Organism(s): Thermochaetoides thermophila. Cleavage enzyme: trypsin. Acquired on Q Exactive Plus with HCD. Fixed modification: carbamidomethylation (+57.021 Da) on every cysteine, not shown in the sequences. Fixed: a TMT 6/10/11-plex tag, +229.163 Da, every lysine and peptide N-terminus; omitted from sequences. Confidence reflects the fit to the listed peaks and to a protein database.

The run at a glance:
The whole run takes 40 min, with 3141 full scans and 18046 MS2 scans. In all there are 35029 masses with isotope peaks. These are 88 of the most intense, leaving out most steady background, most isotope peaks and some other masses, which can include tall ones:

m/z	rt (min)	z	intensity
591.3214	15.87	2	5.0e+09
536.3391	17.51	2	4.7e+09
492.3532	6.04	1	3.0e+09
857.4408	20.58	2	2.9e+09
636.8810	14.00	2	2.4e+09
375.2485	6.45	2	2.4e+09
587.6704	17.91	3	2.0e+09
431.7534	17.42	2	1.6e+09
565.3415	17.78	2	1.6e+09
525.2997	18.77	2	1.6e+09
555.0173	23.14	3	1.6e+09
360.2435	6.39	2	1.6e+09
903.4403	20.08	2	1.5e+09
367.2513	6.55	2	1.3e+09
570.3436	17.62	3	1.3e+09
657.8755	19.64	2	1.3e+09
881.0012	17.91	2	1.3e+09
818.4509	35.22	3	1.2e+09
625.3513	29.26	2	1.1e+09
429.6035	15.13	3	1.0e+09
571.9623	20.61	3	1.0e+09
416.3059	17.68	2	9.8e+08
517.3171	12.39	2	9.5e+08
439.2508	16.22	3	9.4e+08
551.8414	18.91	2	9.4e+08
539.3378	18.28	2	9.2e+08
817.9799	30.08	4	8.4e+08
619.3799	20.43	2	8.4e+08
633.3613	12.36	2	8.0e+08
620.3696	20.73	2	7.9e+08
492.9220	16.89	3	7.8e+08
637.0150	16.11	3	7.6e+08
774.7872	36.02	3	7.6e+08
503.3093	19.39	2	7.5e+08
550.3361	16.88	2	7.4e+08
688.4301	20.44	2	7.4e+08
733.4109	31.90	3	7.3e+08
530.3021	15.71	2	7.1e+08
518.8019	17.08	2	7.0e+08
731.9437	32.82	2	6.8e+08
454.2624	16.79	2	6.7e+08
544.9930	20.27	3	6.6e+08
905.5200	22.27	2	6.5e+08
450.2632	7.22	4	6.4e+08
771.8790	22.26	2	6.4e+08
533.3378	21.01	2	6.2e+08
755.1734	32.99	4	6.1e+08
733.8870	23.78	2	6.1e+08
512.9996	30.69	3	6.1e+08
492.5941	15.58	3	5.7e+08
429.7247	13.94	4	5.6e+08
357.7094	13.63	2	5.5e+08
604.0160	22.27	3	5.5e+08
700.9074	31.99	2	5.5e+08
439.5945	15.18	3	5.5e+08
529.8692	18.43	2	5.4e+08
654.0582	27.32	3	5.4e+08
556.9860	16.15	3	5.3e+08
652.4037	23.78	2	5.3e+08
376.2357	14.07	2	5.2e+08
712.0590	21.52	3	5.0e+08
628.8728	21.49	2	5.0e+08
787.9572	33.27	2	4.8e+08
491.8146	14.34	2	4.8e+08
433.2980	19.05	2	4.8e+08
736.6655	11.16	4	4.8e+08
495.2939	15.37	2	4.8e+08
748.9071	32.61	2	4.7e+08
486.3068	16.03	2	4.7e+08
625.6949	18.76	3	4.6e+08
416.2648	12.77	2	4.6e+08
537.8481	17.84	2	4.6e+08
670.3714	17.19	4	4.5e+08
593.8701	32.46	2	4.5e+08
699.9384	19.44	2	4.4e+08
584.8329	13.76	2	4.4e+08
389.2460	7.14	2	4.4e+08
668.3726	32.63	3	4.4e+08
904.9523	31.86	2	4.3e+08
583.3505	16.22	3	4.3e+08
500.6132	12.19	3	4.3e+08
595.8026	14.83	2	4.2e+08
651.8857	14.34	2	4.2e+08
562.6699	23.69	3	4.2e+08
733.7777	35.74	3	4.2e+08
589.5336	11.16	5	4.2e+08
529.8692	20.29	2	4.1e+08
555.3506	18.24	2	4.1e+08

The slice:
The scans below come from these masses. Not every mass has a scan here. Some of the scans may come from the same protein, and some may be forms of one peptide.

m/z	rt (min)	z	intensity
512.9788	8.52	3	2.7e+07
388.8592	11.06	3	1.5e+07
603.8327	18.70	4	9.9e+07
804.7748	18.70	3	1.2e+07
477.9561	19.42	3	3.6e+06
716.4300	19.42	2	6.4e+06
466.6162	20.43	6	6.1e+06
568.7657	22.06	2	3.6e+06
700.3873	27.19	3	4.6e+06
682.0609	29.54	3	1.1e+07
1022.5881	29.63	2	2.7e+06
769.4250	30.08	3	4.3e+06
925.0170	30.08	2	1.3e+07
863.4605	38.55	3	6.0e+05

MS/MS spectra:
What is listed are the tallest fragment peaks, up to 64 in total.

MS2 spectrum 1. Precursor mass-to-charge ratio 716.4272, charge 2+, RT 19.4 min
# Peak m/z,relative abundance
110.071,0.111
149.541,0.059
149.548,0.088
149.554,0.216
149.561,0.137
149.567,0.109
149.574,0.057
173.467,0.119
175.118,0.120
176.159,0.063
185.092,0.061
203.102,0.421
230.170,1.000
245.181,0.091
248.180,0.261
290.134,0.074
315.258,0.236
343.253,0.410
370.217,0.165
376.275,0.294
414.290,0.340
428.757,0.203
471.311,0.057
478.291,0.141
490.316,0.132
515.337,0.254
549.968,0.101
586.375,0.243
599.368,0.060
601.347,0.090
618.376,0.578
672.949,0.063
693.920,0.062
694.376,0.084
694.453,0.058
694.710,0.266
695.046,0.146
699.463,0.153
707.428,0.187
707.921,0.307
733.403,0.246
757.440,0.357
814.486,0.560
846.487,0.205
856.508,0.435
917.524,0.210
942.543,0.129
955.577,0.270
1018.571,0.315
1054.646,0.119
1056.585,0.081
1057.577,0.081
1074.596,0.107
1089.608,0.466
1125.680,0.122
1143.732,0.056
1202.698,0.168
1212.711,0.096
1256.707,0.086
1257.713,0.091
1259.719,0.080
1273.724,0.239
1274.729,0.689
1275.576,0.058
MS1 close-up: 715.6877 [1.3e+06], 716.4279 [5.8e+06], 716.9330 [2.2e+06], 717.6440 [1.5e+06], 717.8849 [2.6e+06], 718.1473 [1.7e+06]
Identified fragments: y1 376.275, y2 490.316, y3 618.376, y4 733.403, y5 846.487, y6 917.524, y7 1018.571, y8 1089.608, b1 343.253, b2 414.290, b3 515.337, b4 586.375, b5 699.463, b6 814.486, b7 942.543, b8 1056.585, y3-17 601.347, a1 315.258, parent-18(2+) 707.428, parent-17(2+) 707.921, cleaved tag 230.170
Best hit: LATALDQNK
Estimated probability: 0.99
Runners-up: none in contention
From: Uracil catabolism protein (CTHT_0027580, G0S764, Chaetomium thermophilum)

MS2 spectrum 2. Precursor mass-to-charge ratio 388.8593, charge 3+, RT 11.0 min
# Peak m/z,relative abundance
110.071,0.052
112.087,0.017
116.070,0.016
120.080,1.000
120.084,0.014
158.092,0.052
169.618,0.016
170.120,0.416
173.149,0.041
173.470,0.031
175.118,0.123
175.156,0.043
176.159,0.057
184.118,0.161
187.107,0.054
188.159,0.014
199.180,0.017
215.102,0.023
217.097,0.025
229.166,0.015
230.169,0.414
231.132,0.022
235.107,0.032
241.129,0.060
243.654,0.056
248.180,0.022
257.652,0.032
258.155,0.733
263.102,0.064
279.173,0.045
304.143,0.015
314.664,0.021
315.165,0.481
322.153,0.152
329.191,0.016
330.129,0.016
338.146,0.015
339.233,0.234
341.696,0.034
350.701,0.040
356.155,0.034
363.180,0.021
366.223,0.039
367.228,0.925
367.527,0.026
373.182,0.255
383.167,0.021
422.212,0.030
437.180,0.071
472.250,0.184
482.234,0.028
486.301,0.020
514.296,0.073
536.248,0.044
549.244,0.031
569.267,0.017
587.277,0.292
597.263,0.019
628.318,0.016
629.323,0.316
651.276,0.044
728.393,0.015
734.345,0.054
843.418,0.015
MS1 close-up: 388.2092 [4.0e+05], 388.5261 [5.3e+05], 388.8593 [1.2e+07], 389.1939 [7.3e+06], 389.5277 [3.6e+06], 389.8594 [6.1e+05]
Identified fragments: y1 175.118, y2 322.153, y3 437.180, y4 536.248, y5 651.276, b1 367.228, b1(2+) 184.118, b2 514.296, b2(2+) 257.652, b3 629.323, b3(2+) 315.165, b4 728.393, b5 843.418, b5(2+) 422.212, y1-17 158.092, y2-64 258.155, y2-18 304.143, y3-64 373.182, y4-64 472.250, y5-64 587.277, y6-64 734.345, a1 339.233, a2 486.301, parent-64(3+) 367.527, internal DV-28 187.107, internal DV 215.102, internal FD-28 235.107, internal FD 263.102, internal DVD 330.129, imm H 110.071, imm R-17 112.087, imm F 120.080, cleaved tag 230.169
Best hit: HFDVDM[Oxidation]R
Estimated probability: 0.99
Runners-up: none in contention
From: Uracil catabolism protein (CTHT_0027580, G0S764, Chaetomium thermophilum)

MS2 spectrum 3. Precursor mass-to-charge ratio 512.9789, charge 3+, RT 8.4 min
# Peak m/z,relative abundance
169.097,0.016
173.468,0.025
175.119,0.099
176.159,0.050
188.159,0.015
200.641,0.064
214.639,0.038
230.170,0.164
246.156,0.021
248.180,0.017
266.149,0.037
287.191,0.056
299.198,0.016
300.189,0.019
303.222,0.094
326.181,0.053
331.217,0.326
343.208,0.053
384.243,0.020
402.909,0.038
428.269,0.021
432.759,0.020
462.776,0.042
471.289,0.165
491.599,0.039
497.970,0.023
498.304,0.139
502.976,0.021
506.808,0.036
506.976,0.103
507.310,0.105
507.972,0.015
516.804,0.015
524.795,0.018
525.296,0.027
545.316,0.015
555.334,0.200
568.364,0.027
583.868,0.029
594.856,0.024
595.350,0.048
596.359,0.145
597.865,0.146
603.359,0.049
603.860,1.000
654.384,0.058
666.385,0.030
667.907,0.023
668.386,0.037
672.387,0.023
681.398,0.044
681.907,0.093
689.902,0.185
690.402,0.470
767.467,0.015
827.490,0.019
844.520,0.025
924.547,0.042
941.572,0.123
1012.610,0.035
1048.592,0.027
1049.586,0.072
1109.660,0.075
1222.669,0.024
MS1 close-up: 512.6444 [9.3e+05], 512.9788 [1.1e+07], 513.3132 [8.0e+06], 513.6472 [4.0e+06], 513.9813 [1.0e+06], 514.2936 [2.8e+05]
Identified fragments: y1 175.119, y2 246.156, y3 343.208, y6 844.520, y7 941.572, y7(2+) 471.289, y8 1012.610, y8(2+) 506.808, y9 1109.660, y9(2+) 555.334, y10(2+) 603.860, y10(3+) 402.909, b1 331.217, b2 428.269, b4 596.359, b8(2+) 597.865, b10(2+) 681.907, y3-17 326.181, y6-17 827.490, y7-17 924.547, y7-17(2+) 462.776, y10-18(2+) 594.856, y10-17(2+) 595.350, a1 303.222, a4 568.364, parent-18(3+) 506.976, internal PA 169.097, internal PPA 266.149, cleaved tag 230.170, parent-18(3+) 13C 507.310
Best hit: TPPAPGSKPAR
Estimated probability: 0.99
Runners-up: none in contention
From: T-complex protein 1 subunit eta (CTHT_0018870, G0S2X8, Chaetomium thermophilum)

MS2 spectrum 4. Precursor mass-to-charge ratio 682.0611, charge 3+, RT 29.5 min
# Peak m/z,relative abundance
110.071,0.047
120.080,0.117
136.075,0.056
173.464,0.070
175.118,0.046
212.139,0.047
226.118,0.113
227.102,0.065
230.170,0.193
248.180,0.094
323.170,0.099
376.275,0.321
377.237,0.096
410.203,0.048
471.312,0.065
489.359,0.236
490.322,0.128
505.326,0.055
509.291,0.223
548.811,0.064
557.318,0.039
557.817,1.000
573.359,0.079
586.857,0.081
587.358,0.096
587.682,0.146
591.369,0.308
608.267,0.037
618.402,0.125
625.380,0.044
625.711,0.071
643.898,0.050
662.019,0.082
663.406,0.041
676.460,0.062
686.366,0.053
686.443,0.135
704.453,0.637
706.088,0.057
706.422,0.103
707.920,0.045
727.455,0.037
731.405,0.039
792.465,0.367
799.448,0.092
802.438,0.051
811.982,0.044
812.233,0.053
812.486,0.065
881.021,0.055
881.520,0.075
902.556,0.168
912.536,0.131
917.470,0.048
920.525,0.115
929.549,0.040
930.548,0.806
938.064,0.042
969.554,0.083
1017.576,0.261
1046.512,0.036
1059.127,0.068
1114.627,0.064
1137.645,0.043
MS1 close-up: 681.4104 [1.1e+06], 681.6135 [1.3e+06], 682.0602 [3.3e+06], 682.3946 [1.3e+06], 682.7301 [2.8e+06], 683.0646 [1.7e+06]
Identified fragments: y1 376.275, y2 489.359, y3 618.402, y5 792.465, y6 920.525, y7 1017.576, y7(2+) 509.291, y8 1114.627, y8(2+) 557.817, b1 377.237, b2 490.322, b3 591.369, b4 704.453, b6 930.548, y8-18(2+) 548.811, b3-18 573.359, b4-18 686.443, b6-18 912.536, a4 676.460, a6 902.556, internal PQ 226.118, internal PE 227.102, internal PPQ 323.170, internal PPQS 410.203, imm F 120.080, cleaved tag 230.170
Best hit: FITLPEPPQSSEIK
Estimated probability: 0.99
Runners-up: none in contention
From: Uncharacterized protein (CTHT_0055110, G0SBX2, Chaetomium thermophilum)

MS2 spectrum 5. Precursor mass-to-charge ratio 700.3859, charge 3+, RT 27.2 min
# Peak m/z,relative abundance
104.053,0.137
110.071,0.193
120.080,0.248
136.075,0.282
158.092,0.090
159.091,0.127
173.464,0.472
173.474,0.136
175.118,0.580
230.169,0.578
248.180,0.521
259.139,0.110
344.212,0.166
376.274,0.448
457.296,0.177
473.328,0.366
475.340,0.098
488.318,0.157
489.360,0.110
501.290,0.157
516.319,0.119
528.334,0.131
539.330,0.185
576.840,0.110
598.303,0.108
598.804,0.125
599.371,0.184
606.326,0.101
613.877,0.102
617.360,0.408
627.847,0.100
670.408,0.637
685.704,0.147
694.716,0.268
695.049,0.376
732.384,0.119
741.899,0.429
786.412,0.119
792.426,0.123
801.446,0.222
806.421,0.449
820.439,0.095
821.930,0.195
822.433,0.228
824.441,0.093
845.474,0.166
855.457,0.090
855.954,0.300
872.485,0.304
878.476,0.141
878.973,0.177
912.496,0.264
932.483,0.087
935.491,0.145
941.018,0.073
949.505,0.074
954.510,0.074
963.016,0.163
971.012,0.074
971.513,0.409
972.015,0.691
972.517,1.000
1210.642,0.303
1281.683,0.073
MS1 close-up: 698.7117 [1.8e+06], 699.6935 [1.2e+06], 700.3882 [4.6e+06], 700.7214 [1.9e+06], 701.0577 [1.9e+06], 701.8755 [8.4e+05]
Identified fragments: y1 175.118, y4 488.318, y5 617.360, y6 732.384, y7 845.474, y8(2+) 501.290, y14(2+) 786.412, y15(2+) 821.930, y16(2+) 878.476, b1 344.212, b2 457.296, b3 528.334, b4 599.371, b5 670.408, b6 801.446, b7 872.485, b10(2+) 627.847, b12(2+) 741.899, b13(2+) 806.421, b14(2+) 855.954, b15(2+) 912.496, b16(2+) 963.016, y1-17 158.092, y2-17 259.139, y10-17 1210.642, y11-17 1281.683, b7-17 855.457, b16-17(2+) 954.510, parent-17(3+) 694.716, imm M 104.053, cleaved tag 230.169, parent-17(3+) 13C 695.049, y15(2+) 13C 822.433, y16(2+) 13C 878.973
Best hit: NLAAAMAPERLDEVLTR
Estimated probability: 0.99
Runners-up: none in contention
From: Uncharacterized protein (CTHT_0055110, G0SBX2, Chaetomium thermophilum)

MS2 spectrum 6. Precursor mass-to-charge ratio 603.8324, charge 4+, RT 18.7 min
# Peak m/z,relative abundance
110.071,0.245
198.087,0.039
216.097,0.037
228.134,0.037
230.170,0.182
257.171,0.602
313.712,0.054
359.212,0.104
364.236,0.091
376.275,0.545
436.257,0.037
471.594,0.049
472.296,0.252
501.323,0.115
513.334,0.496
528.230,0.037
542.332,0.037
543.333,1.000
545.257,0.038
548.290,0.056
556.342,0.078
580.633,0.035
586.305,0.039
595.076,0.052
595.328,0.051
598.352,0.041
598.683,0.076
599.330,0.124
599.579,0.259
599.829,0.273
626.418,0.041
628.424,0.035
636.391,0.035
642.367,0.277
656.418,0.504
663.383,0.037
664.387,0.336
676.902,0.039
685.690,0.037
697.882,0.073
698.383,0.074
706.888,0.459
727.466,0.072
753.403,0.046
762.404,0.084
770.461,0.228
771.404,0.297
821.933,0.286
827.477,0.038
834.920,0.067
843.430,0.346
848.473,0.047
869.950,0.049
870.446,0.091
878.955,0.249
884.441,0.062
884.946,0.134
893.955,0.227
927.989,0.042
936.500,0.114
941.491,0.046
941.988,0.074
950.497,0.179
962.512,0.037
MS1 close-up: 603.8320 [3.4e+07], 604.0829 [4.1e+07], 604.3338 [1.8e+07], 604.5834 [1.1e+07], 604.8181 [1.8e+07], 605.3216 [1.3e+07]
Identified fragments: y1 376.275, y2 513.334, y2(2+) 257.171, y3 626.418, y3(2+) 313.712, y4 727.466, y4(2+) 364.236, y7(2+) 556.342, y9(2+) 642.367, y10(2+) 706.888, y10(3+) 471.594, y11(2+) 771.404, y12(2+) 821.933, y12(3+) 548.290, y13(2+) 878.955, y13(3+) 586.305, b1 359.212, b2 472.296, b3 543.333, b4 656.418, b5 770.461, b13(2+) 843.430, b14(2+) 893.955, b15(2+) 950.497, y10-18(2+) 697.882, y11-18(2+) 762.404, y13-18(2+) 869.950, y13-17(2+) 870.446, b13-17(2+) 834.920, b14-18(2+) 884.946, b15-18(2+) 941.491, b15-17(2+) 941.988, a4 628.424, parent-18(4+) 599.330, parent-17(4+) 599.579, internal NT-18 198.087, internal NT 216.097, internal IN 228.134, imm H 110.071, cleaved tag 230.170, parent-17(4+) 13C 599.829, y10-18(2+) 13C 698.383
Best hit: EIAINTEEGDRIDTLHK
Estimated probability: 0.99
Runners-up: none in contention
From: T-complex protein 1 subunit eta (CTHT_0018870, G0S2X8, Chaetomium thermophilum)

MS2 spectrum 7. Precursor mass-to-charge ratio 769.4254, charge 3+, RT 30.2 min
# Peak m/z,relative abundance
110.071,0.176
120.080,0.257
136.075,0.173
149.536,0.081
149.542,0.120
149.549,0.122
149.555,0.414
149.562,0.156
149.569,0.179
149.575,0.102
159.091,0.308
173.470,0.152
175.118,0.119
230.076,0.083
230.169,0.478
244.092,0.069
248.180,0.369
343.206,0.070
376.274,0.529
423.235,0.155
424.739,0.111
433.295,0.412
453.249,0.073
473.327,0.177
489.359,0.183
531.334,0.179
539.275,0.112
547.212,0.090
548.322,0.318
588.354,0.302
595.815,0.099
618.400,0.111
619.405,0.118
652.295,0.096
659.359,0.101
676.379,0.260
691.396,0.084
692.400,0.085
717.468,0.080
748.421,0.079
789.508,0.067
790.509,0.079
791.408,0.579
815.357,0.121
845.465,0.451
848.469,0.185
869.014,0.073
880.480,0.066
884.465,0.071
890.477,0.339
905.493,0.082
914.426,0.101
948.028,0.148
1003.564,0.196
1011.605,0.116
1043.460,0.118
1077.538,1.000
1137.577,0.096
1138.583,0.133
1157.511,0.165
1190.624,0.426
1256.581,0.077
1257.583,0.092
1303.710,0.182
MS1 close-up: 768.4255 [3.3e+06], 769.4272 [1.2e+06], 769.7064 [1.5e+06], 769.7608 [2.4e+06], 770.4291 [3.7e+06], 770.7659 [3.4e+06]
Identified fragments: y1 376.274, y2 433.295, y3 548.322, y4 676.379, y5 791.408, y6 890.477, y7 1003.564, b3 531.334, b4 588.354, b6 848.469, b7 905.493, b9 1077.538, b10 1190.624, b11 1303.710, y4-17 659.359, internal GGD 230.076, internal DQ 244.092, imm Y 136.075, cleaved tag 230.169
Best hit: STLGPYGGDLLLVDQN[Deamidated]GK
Estimated probability: 0.99
Runners-up: none in contention
From: T-complex protein 1 subunit eta (CTHT_0018870, G0S2X8, Chaetomium thermophilum)

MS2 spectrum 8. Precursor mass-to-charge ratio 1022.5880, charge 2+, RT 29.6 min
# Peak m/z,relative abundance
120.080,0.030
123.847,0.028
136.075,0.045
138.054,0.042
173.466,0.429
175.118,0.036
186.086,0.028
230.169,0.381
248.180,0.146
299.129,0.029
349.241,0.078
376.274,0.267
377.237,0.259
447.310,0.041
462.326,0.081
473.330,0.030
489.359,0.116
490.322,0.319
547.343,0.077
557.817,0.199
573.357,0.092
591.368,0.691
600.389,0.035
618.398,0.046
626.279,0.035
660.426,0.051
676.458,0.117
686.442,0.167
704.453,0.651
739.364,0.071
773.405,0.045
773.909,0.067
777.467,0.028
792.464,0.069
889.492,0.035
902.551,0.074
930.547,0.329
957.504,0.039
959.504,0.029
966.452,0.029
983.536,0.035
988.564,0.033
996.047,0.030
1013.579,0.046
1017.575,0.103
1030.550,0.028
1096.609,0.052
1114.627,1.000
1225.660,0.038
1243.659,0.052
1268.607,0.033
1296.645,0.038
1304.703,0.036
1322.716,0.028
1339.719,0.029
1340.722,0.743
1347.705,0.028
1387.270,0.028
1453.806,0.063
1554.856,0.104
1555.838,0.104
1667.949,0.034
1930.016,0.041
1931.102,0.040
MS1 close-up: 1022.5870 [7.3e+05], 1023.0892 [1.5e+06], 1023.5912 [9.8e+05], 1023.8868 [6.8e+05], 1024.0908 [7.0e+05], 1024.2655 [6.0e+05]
The same neutral mass as scan 4, in a different charge state and at about the same time. Recurring here: that scan's b6, y1, y2, y3, y5, y7, y8 and y8(2+).
Identified fragments: y1 376.274, y2 489.359, y3 618.398, y5 792.464, y7 1017.575, y8 1114.627, y8(2+) 557.817, y9 1243.659, y10 1340.722, y11 1453.806, y12 1554.856, y13 1667.949, b1 377.237, b2 490.322, b3 591.368, b4 704.453, b6 930.547, y3-18 600.389, y8-18 1096.609, y9-18 1225.660, b3-18 573.357, b4-18 686.442, b10-17 1322.716, a1 349.241, a2 462.326, a4 676.458, a6 902.551, parent-18(2+) 1013.579, internal PPQSSE 626.279, imm F 120.080, cleaved tag 230.169
Best hit: FITLPEPPQSSEIK
Estimated probability: 0.99
Runners-up: none in contention
From: Uncharacterized protein (CTHT_0055110, G0SBX2, Chaetomium thermophilum)

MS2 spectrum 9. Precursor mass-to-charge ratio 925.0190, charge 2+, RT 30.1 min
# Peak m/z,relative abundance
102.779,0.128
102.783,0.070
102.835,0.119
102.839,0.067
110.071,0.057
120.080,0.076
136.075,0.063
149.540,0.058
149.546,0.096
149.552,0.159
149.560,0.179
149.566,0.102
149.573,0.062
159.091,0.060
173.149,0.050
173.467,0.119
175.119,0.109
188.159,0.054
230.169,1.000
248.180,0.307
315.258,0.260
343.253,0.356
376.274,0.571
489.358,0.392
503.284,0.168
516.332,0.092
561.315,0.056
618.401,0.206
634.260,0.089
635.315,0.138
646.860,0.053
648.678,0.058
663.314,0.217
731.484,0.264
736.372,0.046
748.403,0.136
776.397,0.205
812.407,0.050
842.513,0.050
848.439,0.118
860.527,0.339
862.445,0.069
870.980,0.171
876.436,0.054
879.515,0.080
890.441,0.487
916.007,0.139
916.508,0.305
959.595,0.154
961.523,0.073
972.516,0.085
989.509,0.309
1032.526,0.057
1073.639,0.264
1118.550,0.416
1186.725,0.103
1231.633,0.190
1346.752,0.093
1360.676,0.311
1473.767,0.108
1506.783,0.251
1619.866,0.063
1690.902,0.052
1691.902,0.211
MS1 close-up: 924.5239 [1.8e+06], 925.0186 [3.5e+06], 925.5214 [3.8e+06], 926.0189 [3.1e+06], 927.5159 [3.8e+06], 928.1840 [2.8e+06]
Identified fragments: y1 376.274, y2 489.358, y3 618.401, y4 731.484, y5 860.527, y6 959.595, y7 1073.639, y8 1186.725, y9 1346.752, y10 1506.783, b1 343.253, b2 503.284, b3 663.314, b4 776.397, b5 890.441, b6 989.509, b7 1118.550, b8 1231.633, b9 1360.676, b10 1473.767, y5-18 842.513, a1 315.258, a3 635.315, a4 748.403, a5 862.445, parent-18(2+) 916.007, parent-17(2+) 916.508, cleaved tag 230.169
Best hit: ICCLNVELELK
Estimated probability: 0.99
Runners-up: none in contention
From: T-complex protein 1 subunit eta (CTHT_0018870, G0S2X8, Chaetomium thermophilum)

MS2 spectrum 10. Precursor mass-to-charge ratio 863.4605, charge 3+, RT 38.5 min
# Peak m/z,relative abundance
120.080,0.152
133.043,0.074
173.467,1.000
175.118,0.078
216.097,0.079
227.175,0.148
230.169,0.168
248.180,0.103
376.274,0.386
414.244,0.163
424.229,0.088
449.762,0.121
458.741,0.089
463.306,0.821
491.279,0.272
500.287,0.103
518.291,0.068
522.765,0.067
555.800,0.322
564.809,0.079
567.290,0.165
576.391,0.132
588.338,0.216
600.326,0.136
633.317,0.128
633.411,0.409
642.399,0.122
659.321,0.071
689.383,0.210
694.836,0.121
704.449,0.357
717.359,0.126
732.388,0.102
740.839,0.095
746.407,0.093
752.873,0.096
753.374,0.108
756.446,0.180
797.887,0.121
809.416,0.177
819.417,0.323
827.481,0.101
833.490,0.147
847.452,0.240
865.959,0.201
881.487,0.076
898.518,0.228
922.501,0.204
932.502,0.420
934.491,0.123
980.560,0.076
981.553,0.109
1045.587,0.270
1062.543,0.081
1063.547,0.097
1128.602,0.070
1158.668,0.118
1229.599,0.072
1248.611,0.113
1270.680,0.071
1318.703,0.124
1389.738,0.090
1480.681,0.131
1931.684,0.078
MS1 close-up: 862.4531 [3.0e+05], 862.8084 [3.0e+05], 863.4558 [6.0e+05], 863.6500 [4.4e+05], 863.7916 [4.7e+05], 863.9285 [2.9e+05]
Identified fragments: y1 175.118, y4 518.291, y5 633.317, y6 732.388, y7 819.417, y8 932.502, y9 1045.587, y10 1158.668, y11 1318.703, y12 1389.738, b4 642.399, b5 756.446, b6 827.481, b7 898.518, b9 1128.602, b11 1270.680, y4-18 500.287, b7-17 881.487, b8-18 981.553, imm C(cam) 133.043, cleaved tag 230.169
Best hit: IN[Deamidated]AINAATEAACLILSVDETIR
Estimated probability: 0.95
Runners-up: none in contention
From: T-complex protein 1 subunit eta (CTHT_0018870, G0S2X8, Chaetomium thermophilum)

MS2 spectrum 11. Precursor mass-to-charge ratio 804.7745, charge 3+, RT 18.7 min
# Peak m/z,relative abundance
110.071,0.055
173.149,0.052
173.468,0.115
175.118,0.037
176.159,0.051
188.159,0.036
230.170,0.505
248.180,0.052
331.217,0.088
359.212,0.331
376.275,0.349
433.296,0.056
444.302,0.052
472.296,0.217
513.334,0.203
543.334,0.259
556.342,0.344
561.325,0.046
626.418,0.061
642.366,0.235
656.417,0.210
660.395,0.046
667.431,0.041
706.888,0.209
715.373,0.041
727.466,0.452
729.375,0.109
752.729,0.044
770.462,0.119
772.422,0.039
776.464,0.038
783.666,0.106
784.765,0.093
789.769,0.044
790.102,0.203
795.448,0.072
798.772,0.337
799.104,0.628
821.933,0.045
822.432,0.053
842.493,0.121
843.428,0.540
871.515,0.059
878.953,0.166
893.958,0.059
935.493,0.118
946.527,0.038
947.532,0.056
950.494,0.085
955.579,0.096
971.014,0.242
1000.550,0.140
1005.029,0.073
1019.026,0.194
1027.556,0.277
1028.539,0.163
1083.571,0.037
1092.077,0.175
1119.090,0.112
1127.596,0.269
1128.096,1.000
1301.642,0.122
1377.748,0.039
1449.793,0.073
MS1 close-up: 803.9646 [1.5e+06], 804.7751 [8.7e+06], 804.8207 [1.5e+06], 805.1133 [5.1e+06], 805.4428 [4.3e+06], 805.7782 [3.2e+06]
The same neutral mass as scan 6, at another charge and at about the same time. Shared peaks include scan 6's y2, y3, y4, y7(2+), y9(2+), y10(2+), y12(2+) and y13(2+).
Identified fragments: y1 376.275, y2 513.334, y3 626.418, y4 727.466, y5 842.493, y6 955.579, y7(2+) 556.342, y9(2+) 642.366, y10(2+) 706.888, y12(2+) 821.933, y13(2+) 878.953, y14(2+) 935.493, y15(2+) 971.014, y16(2+) 1027.556, b1 359.212, b2 472.296, b3 543.334, b4 656.417, b5 770.462, b6 871.515, b7 1000.550, b10 1301.642, b11(2+) 729.375, b13(2+) 843.428, b14(2+) 893.958, b15(2+) 950.494, b16(2+) 1019.026, a1 331.217, a2 444.302, parent-18(3+) 798.772, parent-17(3+) 799.104, imm H 110.071, cleaved tag 230.170, y12(2+) 13C 822.432
Best hit: EIAINTEEGDRIDTLHK
Estimated probability: 0.99
Runners-up: none in contention
From: T-complex protein 1 subunit eta (CTHT_0018870, G0S2X8, Chaetomium thermophilum)

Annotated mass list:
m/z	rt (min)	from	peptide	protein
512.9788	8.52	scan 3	TPPAPGSKPAR	T-complex protein 1 subunit eta (G0S2X8)
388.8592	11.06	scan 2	HFDVDM[Oxidation]R	Uracil catabolism protein (G0S764)
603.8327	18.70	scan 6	EIAINTEEGDRIDTLHK	T-complex protein 1 subunit eta (G0S2X8)
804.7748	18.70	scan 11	EIAINTEEGDRIDTLHK	T-complex protein 1 subunit eta (G0S2X8)
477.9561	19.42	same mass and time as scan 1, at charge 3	LATALDQNK	Uracil catabolism protein (G0S764)
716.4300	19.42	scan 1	LATALDQNK	Uracil catabolism protein (G0S764)
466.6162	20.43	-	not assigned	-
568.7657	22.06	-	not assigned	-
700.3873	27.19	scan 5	NLAAAMAPERLDEVLTR	Uncharacterized protein (G0SBX2)
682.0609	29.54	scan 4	FITLPEPPQSSEIK	Uncharacterized protein (G0SBX2)
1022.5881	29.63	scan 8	FITLPEPPQSSEIK	Uncharacterized protein (G0SBX2)
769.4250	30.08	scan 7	STLGPYGGDLLLVDQN[Deamidated]GK	T-complex protein 1 subunit eta (G0S2X8)
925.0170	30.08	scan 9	ICCLNVELELK	T-complex protein 1 subunit eta (G0S2X8)
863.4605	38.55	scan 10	IN[Deamidated]AINAATEAACLILSVDETIR	T-complex protein 1 subunit eta (G0S2X8)

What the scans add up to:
- Scans 1 and 2: 2 peptides of Uracil catabolism protein (CTHT_0027580, G0S764, Chaetomium thermophilum). These scans cover residues 117-123 and 281-289 of its 547 residues.
- Scans 3, 6, 7, 9, 10 and 11: 5 peptides of T-complex protein 1 subunit eta (CTHT_0018870, G0S2X8, Chaetomium thermophilum). These scans cover residues 63-80, 163-179, 260-270, 524-545 and 551-561 of its 575 residues.
- Scans 4, 5 and 8: 2 peptides of Uncharacterized protein (CTHT_0055110, G0SBX2, Chaetomium thermophilum). These scans cover residues 75-88 and 181-197 of its 334 residues.